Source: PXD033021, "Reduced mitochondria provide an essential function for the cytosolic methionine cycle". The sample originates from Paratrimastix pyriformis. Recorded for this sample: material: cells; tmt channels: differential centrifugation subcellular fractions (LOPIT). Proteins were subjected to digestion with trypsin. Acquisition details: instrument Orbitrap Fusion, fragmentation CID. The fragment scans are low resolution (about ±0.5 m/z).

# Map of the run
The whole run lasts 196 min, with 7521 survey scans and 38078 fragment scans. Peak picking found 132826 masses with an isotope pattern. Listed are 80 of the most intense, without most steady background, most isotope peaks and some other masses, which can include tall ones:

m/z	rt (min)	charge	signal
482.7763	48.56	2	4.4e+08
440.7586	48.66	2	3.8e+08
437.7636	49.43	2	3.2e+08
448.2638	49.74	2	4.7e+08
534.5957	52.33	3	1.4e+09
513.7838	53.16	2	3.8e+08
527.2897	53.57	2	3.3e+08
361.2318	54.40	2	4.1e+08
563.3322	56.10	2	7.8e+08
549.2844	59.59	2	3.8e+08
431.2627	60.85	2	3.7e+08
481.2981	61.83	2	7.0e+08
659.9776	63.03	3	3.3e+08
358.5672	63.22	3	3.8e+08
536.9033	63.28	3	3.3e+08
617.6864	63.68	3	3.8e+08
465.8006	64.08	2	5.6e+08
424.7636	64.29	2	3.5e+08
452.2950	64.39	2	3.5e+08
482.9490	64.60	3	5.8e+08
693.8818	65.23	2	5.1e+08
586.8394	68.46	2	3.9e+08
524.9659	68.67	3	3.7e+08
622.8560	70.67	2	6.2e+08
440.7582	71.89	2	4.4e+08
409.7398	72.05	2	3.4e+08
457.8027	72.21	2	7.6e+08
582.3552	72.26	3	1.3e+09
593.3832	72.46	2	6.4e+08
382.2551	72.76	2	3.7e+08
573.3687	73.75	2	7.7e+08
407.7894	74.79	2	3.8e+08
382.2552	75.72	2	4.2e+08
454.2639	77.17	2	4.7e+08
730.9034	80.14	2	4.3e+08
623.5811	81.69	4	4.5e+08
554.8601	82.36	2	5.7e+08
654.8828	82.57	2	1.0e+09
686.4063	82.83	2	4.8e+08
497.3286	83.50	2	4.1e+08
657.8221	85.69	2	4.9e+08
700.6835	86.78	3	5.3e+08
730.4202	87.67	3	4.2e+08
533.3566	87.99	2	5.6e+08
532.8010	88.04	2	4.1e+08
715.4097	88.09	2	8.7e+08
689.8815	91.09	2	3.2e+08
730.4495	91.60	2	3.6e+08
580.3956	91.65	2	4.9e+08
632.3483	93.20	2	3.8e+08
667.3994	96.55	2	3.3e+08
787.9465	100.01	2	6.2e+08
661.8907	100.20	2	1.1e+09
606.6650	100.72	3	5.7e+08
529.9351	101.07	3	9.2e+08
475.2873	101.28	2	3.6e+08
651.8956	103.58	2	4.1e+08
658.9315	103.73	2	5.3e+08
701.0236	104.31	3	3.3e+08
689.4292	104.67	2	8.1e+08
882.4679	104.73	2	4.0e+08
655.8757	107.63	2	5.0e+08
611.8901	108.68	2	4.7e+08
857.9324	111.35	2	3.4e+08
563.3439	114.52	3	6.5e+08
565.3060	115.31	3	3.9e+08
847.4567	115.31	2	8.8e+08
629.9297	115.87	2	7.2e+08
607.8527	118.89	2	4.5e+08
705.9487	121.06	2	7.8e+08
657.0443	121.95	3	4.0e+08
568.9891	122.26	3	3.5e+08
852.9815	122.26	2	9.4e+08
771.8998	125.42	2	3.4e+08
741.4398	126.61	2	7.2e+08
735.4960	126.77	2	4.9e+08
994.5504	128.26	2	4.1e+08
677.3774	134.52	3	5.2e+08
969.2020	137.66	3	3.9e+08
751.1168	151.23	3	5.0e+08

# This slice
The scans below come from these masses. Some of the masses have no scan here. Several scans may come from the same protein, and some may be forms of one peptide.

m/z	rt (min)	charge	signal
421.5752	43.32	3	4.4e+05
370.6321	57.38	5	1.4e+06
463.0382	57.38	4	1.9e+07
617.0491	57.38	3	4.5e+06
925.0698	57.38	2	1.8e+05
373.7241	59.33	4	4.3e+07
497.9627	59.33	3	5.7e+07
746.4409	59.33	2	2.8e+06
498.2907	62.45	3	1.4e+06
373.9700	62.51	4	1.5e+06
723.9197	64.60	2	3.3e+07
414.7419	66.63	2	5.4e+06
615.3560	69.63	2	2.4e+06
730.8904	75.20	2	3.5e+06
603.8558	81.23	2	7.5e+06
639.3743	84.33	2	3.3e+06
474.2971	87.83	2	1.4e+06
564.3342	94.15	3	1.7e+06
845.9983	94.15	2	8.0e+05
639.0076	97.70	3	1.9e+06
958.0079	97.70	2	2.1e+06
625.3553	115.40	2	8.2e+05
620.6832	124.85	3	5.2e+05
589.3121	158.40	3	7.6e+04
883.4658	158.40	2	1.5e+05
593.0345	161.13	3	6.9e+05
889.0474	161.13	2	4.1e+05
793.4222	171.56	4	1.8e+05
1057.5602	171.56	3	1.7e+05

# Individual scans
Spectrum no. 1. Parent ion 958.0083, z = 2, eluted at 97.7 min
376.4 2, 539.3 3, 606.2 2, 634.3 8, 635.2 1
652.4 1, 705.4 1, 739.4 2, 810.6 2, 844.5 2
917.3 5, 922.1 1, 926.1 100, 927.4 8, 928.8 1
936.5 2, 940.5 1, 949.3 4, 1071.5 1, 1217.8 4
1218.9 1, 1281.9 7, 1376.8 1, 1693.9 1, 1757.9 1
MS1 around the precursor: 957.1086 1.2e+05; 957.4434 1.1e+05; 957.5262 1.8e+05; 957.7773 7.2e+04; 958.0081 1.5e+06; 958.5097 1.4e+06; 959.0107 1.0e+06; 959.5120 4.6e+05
Fragment matches: y1 +K[TMT6plex] 376.4; y2 +Y 539.3; y3 +L 652.4; y4 +S 739.4; y9 1281.9; b4 634.3; b6 +PI 844.5; b4 iso1 635.2
ID: [TMT6plex]-SMGEPINM[Oxidation]ASLYK[TMT6plex]
How sure: 0.99
Protein: Membrane carrier 4 (PAPYR_9238, M4QWA2)

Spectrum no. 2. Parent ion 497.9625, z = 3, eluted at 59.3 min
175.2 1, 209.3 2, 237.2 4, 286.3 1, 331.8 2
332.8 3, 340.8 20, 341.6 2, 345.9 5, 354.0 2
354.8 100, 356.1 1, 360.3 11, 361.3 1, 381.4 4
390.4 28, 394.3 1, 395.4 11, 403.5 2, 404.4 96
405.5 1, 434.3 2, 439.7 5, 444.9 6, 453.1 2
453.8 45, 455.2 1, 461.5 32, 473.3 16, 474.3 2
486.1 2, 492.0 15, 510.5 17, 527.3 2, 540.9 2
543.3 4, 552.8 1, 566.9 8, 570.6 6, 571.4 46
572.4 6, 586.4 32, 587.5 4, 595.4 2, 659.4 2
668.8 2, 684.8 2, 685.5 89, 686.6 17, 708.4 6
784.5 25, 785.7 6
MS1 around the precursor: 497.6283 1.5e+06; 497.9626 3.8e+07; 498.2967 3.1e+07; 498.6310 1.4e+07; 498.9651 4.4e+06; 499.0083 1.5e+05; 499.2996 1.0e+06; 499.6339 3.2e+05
Fragment matches: y3 +GQR 360.3; y4 +I 473.3; y4^2+ 237.2; y5 +I 586.4; y6 +V 685.5; y7 +V 784.5; y8^2+ +H 461.5; b2 +[TMT6plex]-FG 434.3; b3 +H 571.4; b4 +H 708.4; b4^2+ 354.8; b5^2+ +V 404.4; b6^2+ +V 453.8; b7^2+ +I 510.5; b7^3+ 340.8; b8^2+ +I 566.9; b5-H2O^2+ 395.4; b6-H2O^2+ 444.9; a3 543.3; precursor-H2O^3+ 492.0; y3 iso1 361.3; y4 iso1 474.3; b3 iso1 572.4; y5 iso1 587.5; y6 iso1 686.6; y7 iso1 785.7
ID: [TMT6plex]-FGHHVVIIGQR
How sure: 0.99
Protein: 40S ribosomal protein S7 (PAPYR_4824, A0ABQ8UJ93)

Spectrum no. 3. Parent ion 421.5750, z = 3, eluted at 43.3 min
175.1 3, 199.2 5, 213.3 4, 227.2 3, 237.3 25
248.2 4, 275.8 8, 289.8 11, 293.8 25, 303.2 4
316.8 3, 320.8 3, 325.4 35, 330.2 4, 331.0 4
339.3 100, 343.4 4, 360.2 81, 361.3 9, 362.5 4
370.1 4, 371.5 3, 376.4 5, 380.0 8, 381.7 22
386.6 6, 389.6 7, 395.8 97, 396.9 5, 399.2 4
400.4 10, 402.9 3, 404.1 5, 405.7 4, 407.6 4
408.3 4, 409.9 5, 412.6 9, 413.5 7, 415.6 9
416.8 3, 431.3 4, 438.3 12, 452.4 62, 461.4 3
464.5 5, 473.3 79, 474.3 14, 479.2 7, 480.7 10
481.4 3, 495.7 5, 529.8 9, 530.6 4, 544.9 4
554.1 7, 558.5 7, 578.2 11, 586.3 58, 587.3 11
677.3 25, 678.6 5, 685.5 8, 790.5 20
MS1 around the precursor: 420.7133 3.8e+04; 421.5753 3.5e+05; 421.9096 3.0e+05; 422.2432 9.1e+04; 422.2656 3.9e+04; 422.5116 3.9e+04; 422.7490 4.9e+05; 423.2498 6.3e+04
Against scan 2, this peptide measures about 229.16 Da lighter. Shared peaks include scan 2's y3, y4, y4^2+, y5 and y6. Moved by the same mass, divided by the ion's charge: scan 2's b4 to 479.2, b5^2+ to 289.8, b6^2+ to 339.3, b7^2+ to 395.8, b8^2+ to 452.4.
Fragment matches: y1 +R 175.1; y2 +Q 303.2; y3 +G 360.2; y4 +I 473.3; y4^2+ 237.3; y5 +I 586.3; y5^2+ 293.8; y6 +V 685.5; y9^2+ +HHV 529.8; y10^2+ +G 558.5; b4 479.2; b5 +V 578.2; b5^2+ 289.8; b6 +V 677.3; b6^2+ 339.3; b7 +I 790.5; b7^2+ 395.8; b8^2+ +I 452.4; b9^2+ +G 480.7; b10^2+ +Q 544.9; precursor-H2O^3+ 415.6; y3 iso1 361.3; y4 iso1 474.3; y5 iso1 587.3
ID: FGHHVVIIGQR
How sure: 0.99
Protein: 40S ribosomal protein S7 (PAPYR_4824, A0ABQ8UJ93)

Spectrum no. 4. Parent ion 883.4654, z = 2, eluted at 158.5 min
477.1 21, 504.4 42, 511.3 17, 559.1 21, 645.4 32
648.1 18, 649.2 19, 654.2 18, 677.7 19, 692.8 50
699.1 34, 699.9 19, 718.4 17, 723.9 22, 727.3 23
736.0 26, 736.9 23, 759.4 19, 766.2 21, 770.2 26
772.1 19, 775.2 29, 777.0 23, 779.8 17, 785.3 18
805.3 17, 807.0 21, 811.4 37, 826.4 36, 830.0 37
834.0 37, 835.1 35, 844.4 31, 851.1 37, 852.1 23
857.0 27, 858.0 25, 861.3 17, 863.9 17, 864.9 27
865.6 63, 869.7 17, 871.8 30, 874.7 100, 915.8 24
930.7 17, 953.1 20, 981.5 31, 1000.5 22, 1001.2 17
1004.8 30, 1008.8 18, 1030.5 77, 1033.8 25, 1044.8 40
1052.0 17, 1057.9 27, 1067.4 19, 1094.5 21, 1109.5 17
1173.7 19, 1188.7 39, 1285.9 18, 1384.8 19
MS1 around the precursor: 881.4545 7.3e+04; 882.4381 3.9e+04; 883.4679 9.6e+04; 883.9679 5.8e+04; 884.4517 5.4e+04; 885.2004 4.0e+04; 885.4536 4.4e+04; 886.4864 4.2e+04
Fragment matches: y4 477.1; y6 +AT 649.2; y11 1094.5; b3 +[TMT6plex]-ESL 559.1; b5 +IS 759.4; b8 +SIA 1030.5; b10 +SA 1188.7; b4-H2O 654.2; b12-H2O 1384.8; precursor-H2O^2+ 874.7
ID: [TMT6plex]-ESLISSIASATLQGC[Carbamidomethyl]
How sure: 0.99
Protein: Membrane carrier 4 (PAPYR_9238, M4QWA2)

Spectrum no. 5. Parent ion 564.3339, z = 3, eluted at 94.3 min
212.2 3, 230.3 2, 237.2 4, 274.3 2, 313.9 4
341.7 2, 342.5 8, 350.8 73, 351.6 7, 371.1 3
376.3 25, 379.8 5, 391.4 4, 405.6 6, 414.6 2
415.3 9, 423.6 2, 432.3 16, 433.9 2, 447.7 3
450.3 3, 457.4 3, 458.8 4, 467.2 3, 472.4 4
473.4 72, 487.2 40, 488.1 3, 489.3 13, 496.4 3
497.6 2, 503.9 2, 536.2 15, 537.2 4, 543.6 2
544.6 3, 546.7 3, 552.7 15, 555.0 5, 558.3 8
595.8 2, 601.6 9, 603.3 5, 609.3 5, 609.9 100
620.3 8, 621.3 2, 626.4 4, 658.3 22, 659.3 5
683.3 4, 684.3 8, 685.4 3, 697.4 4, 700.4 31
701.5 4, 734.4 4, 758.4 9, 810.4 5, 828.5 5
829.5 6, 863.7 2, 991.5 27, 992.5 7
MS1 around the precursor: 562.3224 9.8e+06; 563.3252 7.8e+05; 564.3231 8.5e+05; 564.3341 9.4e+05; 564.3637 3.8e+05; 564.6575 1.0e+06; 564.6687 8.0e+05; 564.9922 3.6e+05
Fragment matches: y1 +K[TMT6plex] 376.3; y2 +P 473.4; y3 +F 620.3; y4 +N 734.4; y6^2+ +AQ 467.2; b5 758.4; b6 +A 829.5; b6^2+ 415.3; b8^2+ +QN 536.2; b9^2+ +F 609.9; b10^2+ +P 658.3; y3-NH3 603.3; y3 iso1 621.3
ID: [TMT6plex]-TNTLVAQNFPK[TMT6plex]
How sure: 0.99
Protein: Membrane carrier 4 (PAPYR_9238, M4QWA2)

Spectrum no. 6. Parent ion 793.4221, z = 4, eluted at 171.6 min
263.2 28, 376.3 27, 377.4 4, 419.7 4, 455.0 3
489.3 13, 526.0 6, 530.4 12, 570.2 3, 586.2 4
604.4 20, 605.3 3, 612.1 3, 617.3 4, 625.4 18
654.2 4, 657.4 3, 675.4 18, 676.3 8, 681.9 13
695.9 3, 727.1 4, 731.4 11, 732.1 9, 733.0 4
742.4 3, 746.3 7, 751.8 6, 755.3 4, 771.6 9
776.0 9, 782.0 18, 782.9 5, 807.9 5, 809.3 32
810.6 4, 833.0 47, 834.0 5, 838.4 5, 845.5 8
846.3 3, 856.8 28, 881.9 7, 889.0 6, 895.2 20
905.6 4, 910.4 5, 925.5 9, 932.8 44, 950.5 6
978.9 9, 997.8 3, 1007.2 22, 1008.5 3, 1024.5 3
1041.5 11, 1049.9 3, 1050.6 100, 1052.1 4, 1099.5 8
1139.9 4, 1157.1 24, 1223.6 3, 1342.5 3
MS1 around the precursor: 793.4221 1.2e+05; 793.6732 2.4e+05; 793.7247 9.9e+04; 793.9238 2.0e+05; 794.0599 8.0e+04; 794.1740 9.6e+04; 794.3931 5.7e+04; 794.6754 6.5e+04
Fragment matches: y1 +K[TMT6plex] 376.3; y2 +L 489.3; y3 +D 604.4; y4 +A 675.4; y5 +A 746.3; b8 1050.6; b10^2+ +QA 625.4; b11^2+ +L 681.9; b14^2+ +VDL 845.5; b16^2+ +EH 978.9; b17^2+ +G 1007.2; y4-H2O 657.4; y19^3+ or b12^2+ 731.4; y1 iso1 377.4; y3 iso1 605.3; y4 iso1 676.3
ID: [TMT6plex]-DAFETSVAQALVDLEHGPSDLAADLK[TMT6plex]
How sure: 0.90
Protein: 40S ribosomal protein S7 (PAPYR_4824, A0ABQ8UJ93)

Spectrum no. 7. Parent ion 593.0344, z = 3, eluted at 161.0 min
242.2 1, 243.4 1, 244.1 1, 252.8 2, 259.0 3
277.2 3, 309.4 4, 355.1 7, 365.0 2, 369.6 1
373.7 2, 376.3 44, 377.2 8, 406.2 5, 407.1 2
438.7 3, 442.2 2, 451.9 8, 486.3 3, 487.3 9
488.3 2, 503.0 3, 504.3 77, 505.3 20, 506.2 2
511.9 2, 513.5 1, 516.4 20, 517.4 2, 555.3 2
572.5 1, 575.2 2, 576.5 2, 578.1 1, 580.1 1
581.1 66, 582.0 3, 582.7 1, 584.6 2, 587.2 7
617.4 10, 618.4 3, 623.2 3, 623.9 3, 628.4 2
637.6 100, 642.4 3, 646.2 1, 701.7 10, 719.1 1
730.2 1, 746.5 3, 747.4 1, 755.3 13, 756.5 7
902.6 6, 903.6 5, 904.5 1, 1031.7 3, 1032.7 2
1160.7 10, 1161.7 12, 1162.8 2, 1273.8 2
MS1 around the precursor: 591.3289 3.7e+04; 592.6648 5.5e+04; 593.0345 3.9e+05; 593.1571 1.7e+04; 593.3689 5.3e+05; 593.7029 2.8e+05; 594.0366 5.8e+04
Fragment matches: y1 +K[TMT6plex] 376.3; y2 +Q 504.3; y2^2+ 252.8; y3 +I 617.4; y3^2+ 309.4; y4 +E 746.5; y4^2+ 373.7; y6^2+ +FE 511.9; b2 +[TMT6plex]-IV 442.2; b3 +L 555.3; b4 +S 642.4; b5 +I 755.3; b6 +F 902.6; b6^2+ 451.9; b7 +E 1031.7; b7^2+ 516.4; b8 +E 1160.7; b8^2+ 581.1; b9 +I 1273.8; b9^2+ 637.6; b10^2+ +Q 701.7; y2-H2O 486.3; y2-NH3 487.3; y6-H2O^2+ 503.0; b9-H2O^2+ 628.4; precursor-H2O^3+ 587.2; y1 iso1 377.2; y2-NH3 iso1 488.3; y2 iso1 505.3; y3 iso1 618.4; y4 iso1 747.4; b5 iso1 756.5
ID: [TMT6plex]-IVLSIFEEIQK[TMT6plex]
How sure: 0.99
Protein: THUMP domain-containing protein (PAPYR_1522, A0ABQ8URU2)

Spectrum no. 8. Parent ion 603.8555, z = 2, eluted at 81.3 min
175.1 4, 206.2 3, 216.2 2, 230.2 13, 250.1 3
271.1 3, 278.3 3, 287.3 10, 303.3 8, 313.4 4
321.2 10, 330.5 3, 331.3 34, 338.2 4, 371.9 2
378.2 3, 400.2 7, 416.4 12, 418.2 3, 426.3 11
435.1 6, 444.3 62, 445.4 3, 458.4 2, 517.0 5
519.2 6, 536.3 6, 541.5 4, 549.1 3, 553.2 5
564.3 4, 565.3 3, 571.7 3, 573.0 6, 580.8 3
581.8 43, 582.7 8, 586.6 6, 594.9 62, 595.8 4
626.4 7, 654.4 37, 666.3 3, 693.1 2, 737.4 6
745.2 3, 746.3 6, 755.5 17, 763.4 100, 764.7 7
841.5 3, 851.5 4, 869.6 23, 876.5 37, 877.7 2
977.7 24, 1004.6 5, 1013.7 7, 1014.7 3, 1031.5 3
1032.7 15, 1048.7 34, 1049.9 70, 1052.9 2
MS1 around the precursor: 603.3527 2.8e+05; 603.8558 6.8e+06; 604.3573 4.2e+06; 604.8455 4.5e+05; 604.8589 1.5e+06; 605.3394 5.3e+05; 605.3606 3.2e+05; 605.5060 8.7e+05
Fragment matches: y1 +R 175.1; y2 +Y 338.2; y4 +TN 553.2; y5 +I 666.3; y6 +P 763.4; y7 +L 876.5; b1 +[TMT6plex]-T 331.3; b2 +L 444.3; b4 +PI 654.4; b5 +T 755.5; b6 +N 869.6; b7 +Y 1032.7; y2-NH3 321.2; y4-NH3 536.3; y6-NH3 746.3; b2-H2O 426.3; b6-H2O 851.5; a1 303.3; a2 416.4; a6 841.5; a7 1004.6; precursor-H2O^2+ 594.9; b2 iso1 445.4; y7 iso1 877.7
ID: [TMT6plex]-TLPITNYR
How sure: 0.99
Protein: Membrane carrier 4 (PAPYR_9238, M4QWA2)

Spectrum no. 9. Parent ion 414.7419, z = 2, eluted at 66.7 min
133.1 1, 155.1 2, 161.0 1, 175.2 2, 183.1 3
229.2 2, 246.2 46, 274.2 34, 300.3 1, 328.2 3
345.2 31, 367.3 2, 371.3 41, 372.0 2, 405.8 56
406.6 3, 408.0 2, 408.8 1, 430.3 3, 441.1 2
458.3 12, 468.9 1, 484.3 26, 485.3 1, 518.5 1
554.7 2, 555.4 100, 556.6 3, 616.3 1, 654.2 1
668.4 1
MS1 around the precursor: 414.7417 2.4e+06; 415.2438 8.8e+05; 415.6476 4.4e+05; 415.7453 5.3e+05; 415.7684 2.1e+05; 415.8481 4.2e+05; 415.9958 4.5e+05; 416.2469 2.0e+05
Fragment matches: y1 +R 175.2; y2 +V 274.2; y3 +P 371.3; y4 +L 484.3; y5 +A 555.4; b3 +C[Carbamidomethyl]LA 345.2; b4 +L 458.3; b3-NH3 328.2; a2 246.2; a4 430.3; precursor-H2O^2+ 405.8; y4 iso1 485.3
ID: C[Carbamidomethyl]LALPVR
How sure: 0.99
Protein: 40S ribosomal protein S7 (PAPYR_4824, A0ABQ8UJ93)

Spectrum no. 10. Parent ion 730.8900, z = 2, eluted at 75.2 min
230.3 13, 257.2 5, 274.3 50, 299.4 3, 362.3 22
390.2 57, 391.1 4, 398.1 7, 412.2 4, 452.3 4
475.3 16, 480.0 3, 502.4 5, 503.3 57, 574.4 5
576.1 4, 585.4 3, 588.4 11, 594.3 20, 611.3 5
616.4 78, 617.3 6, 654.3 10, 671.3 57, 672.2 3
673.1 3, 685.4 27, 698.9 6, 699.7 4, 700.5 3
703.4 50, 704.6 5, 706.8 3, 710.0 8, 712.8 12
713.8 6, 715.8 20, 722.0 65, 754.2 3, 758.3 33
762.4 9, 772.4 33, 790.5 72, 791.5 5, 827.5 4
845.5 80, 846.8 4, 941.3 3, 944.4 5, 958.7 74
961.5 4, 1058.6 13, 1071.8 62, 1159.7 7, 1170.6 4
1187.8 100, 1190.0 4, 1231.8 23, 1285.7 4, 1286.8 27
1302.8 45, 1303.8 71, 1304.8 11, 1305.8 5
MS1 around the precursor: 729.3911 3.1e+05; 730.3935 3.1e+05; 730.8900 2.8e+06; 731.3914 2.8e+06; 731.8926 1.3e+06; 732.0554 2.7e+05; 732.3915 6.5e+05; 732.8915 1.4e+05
Fragment matches: y2 +VR 274.3; y5 +GNE 574.4; y6 +P 671.3; y7 +S 758.3; y8 +S 845.5; y9 +L 958.7; y9^2+ 480.0; y10 +L 1071.8; b1 +[TMT6plex]-C[Carbamidomethyl] 390.2; b2 +L 503.3; b3 +L 616.4; b4 +S 703.4; b5 +S 790.5; b7 +PG 944.4; b8 +N 1058.6; b9 +E 1187.8; b10 +V 1286.8; y2-NH3 257.2; y6-NH3 654.3; y8-H2O 827.5; b4-H2O 685.4; b5-H2O 772.4; b9-NH3 1170.6; a1 362.3; a2 475.3; a3 588.4; a5 762.4; a9 1159.7; precursor-H2O^2+ 722.0; b1 iso1 391.1; b3 iso1 617.3; y6 iso1 672.2; b5 iso1 791.5
ID: [TMT6plex]-C[Carbamidomethyl]LLSSPGNEVR
How sure: 0.99
Protein: Membrane carrier 4 (PAPYR_9238, M4QWA2)

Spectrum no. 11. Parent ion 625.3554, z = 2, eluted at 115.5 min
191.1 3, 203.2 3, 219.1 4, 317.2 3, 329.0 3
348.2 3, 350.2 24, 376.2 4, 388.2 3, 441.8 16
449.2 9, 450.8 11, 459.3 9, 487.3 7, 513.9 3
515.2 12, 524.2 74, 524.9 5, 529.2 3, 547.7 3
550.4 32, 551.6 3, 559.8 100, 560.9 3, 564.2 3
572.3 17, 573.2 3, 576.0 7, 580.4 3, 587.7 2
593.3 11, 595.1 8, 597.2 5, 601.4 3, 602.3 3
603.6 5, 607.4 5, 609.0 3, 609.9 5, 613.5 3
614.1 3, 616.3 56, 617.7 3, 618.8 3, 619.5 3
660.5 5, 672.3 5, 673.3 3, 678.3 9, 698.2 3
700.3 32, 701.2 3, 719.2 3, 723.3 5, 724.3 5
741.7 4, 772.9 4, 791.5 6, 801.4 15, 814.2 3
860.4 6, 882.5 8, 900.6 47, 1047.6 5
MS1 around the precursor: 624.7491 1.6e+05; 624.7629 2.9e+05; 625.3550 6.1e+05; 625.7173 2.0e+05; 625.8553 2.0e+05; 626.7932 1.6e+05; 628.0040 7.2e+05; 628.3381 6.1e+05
Fragment matches: y2 +AL 203.2; y3 +M[Oxidation] 350.2; y4 +V 449.2; y5 +T 550.4; y7 +GA 678.3; y8 +L 791.5; b1 +[TMT6plex]-S 317.2; b2 +A 388.2; b3 +A 459.3; b4 +L 572.3; b6 +GA 700.3; b7 +T 801.4; b8 +V 900.6; b9 +M[Oxidation] 1047.6; b8-H2O 882.5; a5 601.4; precursor-H2O^2+ 616.3; b4 iso1 573.2; b6 iso1 701.2
ID: [TMT6plex]-SAALGATVM[Oxidation]AL
How sure: 0.99
Protein: Membrane carrier 4 (PAPYR_9238, M4QWA2)

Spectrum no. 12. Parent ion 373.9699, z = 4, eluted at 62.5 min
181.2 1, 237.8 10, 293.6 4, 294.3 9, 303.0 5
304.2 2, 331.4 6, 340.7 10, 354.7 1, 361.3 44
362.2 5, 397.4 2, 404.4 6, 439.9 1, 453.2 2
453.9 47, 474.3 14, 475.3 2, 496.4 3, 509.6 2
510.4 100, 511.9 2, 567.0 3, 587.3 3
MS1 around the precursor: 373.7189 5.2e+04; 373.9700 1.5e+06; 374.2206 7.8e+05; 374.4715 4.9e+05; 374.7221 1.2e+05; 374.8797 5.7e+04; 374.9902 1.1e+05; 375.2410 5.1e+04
Relative to scan 2, the neutral mass is about 0.98 Da heavier. Shared peaks include that scan's b5^2+, b6^2+, b7^2+, b7^3+ and b8^2+.
Fragment matches: y3 +GQ[Deamidated]R 361.3; y4 +I 474.3; y4^2+ 237.8; y5 +I 587.3; y5^2+ 294.3; b5^2+ 404.4; b6^2+ +V 453.9; b7^2+ +I 510.4; b7^3+ 340.7; b8^2+ +I 567.0; y3 iso1 362.2; y4 iso1 475.3
ID: [TMT6plex]-FGHHVVIIGQ[Deamidated]R
How sure: 0.98
Protein: 40S ribosomal protein S7 (PAPYR_4824, A0ABQ8UJ93)

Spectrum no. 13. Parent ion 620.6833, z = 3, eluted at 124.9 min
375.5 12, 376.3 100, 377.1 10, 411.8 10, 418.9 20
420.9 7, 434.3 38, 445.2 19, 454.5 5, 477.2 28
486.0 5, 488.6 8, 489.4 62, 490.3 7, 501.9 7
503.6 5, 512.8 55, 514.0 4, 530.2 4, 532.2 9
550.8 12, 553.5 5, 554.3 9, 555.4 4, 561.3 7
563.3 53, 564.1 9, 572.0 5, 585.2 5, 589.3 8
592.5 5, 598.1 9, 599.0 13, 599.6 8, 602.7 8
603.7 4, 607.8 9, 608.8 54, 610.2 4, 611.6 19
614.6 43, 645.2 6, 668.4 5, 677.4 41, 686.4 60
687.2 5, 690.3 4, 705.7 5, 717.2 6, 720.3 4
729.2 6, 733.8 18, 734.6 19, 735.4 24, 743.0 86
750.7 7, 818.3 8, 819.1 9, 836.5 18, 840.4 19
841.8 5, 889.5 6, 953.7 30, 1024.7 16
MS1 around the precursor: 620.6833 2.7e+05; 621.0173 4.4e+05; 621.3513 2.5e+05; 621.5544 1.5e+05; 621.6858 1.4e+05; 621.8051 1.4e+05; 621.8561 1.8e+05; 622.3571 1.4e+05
Fragment matches: y1 +K[TMT6plex] 376.3; y2 +I 489.4; y4 +N[Deamidated]M 735.4; y5 +T 836.5; y5^2+ 418.9; y11^2+ 734.6; b3 +[TMT6plex]-YFQ 668.4; b5 +TA 840.4; b6^2+ +L 477.2; b7 +A 1024.7; b7^2+ 512.8; b8^2+ +T 563.3; b10^2+ +N[Deamidated]M 686.4; b11^2+ +I 743.0; y6-H2O^2+ 445.2; b10-H2O^2+ 677.4; precursor-H2O^3+ 614.6; y1 iso1 377.1; y2 iso1 490.3
ID: [TMT6plex]-YFQTALATN[Deamidated]MIK[TMT6plex]
How sure: 0.95
Protein: Membrane carrier 4 (PAPYR_9238, M4QWA2)

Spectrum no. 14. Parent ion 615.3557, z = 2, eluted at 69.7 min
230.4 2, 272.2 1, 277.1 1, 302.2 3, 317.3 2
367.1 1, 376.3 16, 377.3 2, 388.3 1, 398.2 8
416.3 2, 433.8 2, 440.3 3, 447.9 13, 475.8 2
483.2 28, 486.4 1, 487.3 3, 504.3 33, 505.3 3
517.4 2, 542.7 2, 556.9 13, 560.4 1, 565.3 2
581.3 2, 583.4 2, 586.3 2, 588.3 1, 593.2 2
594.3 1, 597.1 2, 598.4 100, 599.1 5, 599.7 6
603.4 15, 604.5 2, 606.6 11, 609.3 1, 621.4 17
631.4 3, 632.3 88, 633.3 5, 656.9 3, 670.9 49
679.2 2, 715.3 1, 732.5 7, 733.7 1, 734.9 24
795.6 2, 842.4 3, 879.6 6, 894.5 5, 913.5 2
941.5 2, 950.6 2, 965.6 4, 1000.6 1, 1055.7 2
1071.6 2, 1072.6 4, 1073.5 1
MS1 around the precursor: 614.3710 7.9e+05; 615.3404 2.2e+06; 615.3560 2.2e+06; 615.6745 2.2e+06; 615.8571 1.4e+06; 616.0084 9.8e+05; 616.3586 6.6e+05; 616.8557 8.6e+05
Fragment matches: y5 598.4; b1 +[TMT6plex]-S 317.3; b2 +V 416.3; b3 +T 517.4; b4 +D 632.3; b6 +PI 842.4; b7 +V 941.5; b8 +N 1055.7; y4-H2O 483.2; y5-NH3 581.3; b2-H2O 398.2; precursor-H2O^2+ 606.6; b4 iso1 633.3
ID: [TMT6plex]-SVTDPIVNR
How sure: 0.99
Protein: Membrane carrier 4 (PAPYR_9238, M4QWA2)

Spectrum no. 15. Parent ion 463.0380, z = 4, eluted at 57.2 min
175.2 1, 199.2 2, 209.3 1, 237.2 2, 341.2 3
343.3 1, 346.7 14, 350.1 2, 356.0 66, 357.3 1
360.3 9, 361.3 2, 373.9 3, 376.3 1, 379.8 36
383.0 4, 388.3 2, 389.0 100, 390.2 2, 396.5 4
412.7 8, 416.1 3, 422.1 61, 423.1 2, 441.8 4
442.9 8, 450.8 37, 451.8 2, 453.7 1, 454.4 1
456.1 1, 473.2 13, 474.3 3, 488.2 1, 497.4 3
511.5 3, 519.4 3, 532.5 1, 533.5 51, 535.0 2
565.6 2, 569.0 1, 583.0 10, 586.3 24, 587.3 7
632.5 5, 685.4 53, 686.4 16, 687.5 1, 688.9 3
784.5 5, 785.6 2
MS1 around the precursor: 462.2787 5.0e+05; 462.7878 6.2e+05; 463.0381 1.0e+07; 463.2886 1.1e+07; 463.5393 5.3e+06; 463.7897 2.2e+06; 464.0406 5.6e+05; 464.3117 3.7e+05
Compared with scan 2, the neutral mass is about 357.26 Da heavier. The peaks in common include that scan's y3, y4, y4^2+, y5, y6 and y7. Moved by the same mass, divided by the ion's charge: scan 2's b4^2+ to 533.5 (b5^2+ here), b5^2+ to 583.0 (b6^2+ here), b6^2+ to 632.5 (b7^2+ here), b7^2+ to 688.9 (b8^2+ here).
Fragment matches: y3 +GQR 360.3; y4 +I 473.2; y4^2+ 237.2; y5 +I 586.3; y6 +V 685.4; y7 +V 784.5; b5^2+ 533.5; b6^2+ +V 583.0; b6^3+ 389.0; b7^2+ +V 632.5; b7^3+ 422.1; b8^2+ +I 688.9; y3 iso1 361.3; y4 iso1 474.3; y6 iso1 686.4; y7 iso1 785.6
ID: [TMT6plex]-K[TMT6plex]FGHHVVIIGQR
How sure: 0.95
Protein: 40S ribosomal protein S7 (PAPYR_4824, A0ABQ8UJ93)

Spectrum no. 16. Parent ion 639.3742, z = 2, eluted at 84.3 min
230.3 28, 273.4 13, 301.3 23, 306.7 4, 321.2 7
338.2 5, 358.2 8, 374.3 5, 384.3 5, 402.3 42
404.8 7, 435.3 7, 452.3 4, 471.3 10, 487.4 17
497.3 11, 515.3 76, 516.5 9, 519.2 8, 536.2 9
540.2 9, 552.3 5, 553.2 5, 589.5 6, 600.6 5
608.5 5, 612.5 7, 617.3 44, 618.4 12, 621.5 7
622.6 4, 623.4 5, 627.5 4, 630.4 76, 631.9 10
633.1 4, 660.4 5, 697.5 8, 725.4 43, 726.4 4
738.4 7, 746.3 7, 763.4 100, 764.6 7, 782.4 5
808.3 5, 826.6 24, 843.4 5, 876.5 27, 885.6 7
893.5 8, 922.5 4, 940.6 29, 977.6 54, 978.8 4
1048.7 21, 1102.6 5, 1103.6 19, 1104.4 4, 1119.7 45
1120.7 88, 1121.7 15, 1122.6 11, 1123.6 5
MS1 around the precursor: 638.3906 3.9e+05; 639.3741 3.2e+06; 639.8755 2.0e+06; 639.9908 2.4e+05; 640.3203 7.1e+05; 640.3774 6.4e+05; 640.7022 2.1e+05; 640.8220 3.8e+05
Compared with scan 8, the neutral mass is about 71.04 Da heavier. Shared peaks include scan 8's y2, y6 and y7. Shifted by that mass: scan 8's b1 to 402.3 (b2 here), b2 to 515.3 (b3 here), b4 to 725.4 (b5 here), b5 to 826.6 (b6 here), b6 to 940.6 (b7 here).
Fragment matches: y2 +YR 338.2; y3 +N 452.3; y6 +PIT 763.4; y7 +L 876.5; y8 +T 977.6; b1 +[TMT6plex]-A 301.3; b2 +T 402.3; b3 +L 515.3; b4 +P 612.5; b5 +I 725.4; b6 +T 826.6; b7 +N 940.6; b8 +Y 1103.6; y2-NH3 321.2; y3-NH3 435.3; y4-NH3 536.2; y6-NH3 746.3; b2-H2O 384.3; b3-H2O 497.3; b7-H2O 922.5; a1 273.4; a2 374.3; a3 487.4; a5 697.5; precursor-H2O^2+ 630.4; b3 iso1 516.5; b5 iso1 726.4; y6 iso1 764.6; y8 iso1 978.8
ID: [TMT6plex]-ATLPITNYR
How sure: 0.99
Protein: Membrane carrier 4 (PAPYR_9238, M4QWA2)

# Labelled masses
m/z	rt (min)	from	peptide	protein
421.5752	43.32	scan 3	FGHHVVIIGQR	40S ribosomal protein S7 (A0ABQ8UJ93)
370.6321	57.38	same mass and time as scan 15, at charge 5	[TMT6plex]-K[TMT6plex]FGHHVVIIGQR	40S ribosomal protein S7 (A0ABQ8UJ93)
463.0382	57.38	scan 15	[TMT6plex]-K[TMT6plex]FGHHVVIIGQR	40S ribosomal protein S7 (A0ABQ8UJ93)
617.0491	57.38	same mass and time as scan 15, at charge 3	[TMT6plex]-K[TMT6plex]FGHHVVIIGQR	40S ribosomal protein S7 (A0ABQ8UJ93)
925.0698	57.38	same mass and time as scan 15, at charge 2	[TMT6plex]-K[TMT6plex]FGHHVVIIGQR	40S ribosomal protein S7 (A0ABQ8UJ93)
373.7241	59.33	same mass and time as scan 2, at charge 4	[TMT6plex]-FGHHVVIIGQR	40S ribosomal protein S7 (A0ABQ8UJ93)
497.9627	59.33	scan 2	[TMT6plex]-FGHHVVIIGQR	40S ribosomal protein S7 (A0ABQ8UJ93)
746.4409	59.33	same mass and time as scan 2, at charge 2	[TMT6plex]-FGHHVVIIGQR	40S ribosomal protein S7 (A0ABQ8UJ93)
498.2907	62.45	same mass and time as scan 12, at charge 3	[TMT6plex]-FGHHVVIIGQ[Deamidated]R	40S ribosomal protein S7 (A0ABQ8UJ93)
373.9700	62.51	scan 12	[TMT6plex]-FGHHVVIIGQ[Deamidated]R	40S ribosomal protein S7 (A0ABQ8UJ93)
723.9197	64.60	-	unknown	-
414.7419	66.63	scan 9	C[Carbamidomethyl]LALPVR	40S ribosomal protein S7 (A0ABQ8UJ93)
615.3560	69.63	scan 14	[TMT6plex]-SVTDPIVNR	Membrane carrier 4 (M4QWA2)
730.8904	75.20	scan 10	[TMT6plex]-C[Carbamidomethyl]LLSSPGNEVR	Membrane carrier 4 (M4QWA2)
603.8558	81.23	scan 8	[TMT6plex]-TLPITNYR	Membrane carrier 4 (M4QWA2)
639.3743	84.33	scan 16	[TMT6plex]-ATLPITNYR	Membrane carrier 4 (M4QWA2)
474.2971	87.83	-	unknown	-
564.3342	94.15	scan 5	[TMT6plex]-TNTLVAQNFPK[TMT6plex]	Membrane carrier 4 (M4QWA2)
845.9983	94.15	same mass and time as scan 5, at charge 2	[TMT6plex]-TNTLVAQNFPK[TMT6plex]	Membrane carrier 4 (M4QWA2)
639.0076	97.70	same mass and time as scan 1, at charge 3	[TMT6plex]-SMGEPINM[Oxidation]ASLYK[TMT6plex]	Membrane carrier 4 (M4QWA2)
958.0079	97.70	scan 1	[TMT6plex]-SMGEPINM[Oxidation]ASLYK[TMT6plex]	Membrane carrier 4 (M4QWA2)
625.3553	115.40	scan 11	[TMT6plex]-SAALGATVM[Oxidation]AL	Membrane carrier 4 (M4QWA2)
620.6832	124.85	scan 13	[TMT6plex]-YFQTALATN[Deamidated]MIK[TMT6plex]	Membrane carrier 4 (M4QWA2)
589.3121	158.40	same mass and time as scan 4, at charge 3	[TMT6plex]-ESLISSIASATLQGC[Carbamidomethyl]	Membrane carrier 4 (M4QWA2)
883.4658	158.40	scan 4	[TMT6plex]-ESLISSIASATLQGC[Carbamidomethyl]	Membrane carrier 4 (M4QWA2)
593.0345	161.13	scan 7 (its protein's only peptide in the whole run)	[TMT6plex]-IVLSIFEEIQK[TMT6plex]	THUMP domain-containing protein (A0ABQ8URU2) (rests on one peptide)
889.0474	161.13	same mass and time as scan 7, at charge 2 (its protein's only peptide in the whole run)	[TMT6plex]-IVLSIFEEIQK[TMT6plex]	THUMP domain-containing protein (A0ABQ8URU2) (rests on one peptide)
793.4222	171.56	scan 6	[TMT6plex]-DAFETSVAQALVDLEHGPSDLAADLK[TMT6plex]	40S ribosomal protein S7 (A0ABQ8UJ93)
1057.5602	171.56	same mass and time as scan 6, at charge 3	[TMT6plex]-DAFETSVAQALVDLEHGPSDLAADLK[TMT6plex]	40S ribosomal protein S7 (A0ABQ8UJ93)

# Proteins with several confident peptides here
- Scans 1, 4, 5, 8, 10, 11, 13, 14 and 16: 9 peptides of Membrane carrier 4 (PAPYR_9238, M4QWA2). These scans cover residues 21-35, 46-54, 77-88, 120-128, 132-144, 163-173, 190-200 and 225-235 of its 268 residues.
- Scans 2, 3, 6, 9, 12 and 15: 4 peptides of 40S ribosomal protein S7 (PAPYR_4824, A0ABQ8UJ93). These scans cover residues 17-42, 87-98 and 100-106 of its 189 residues.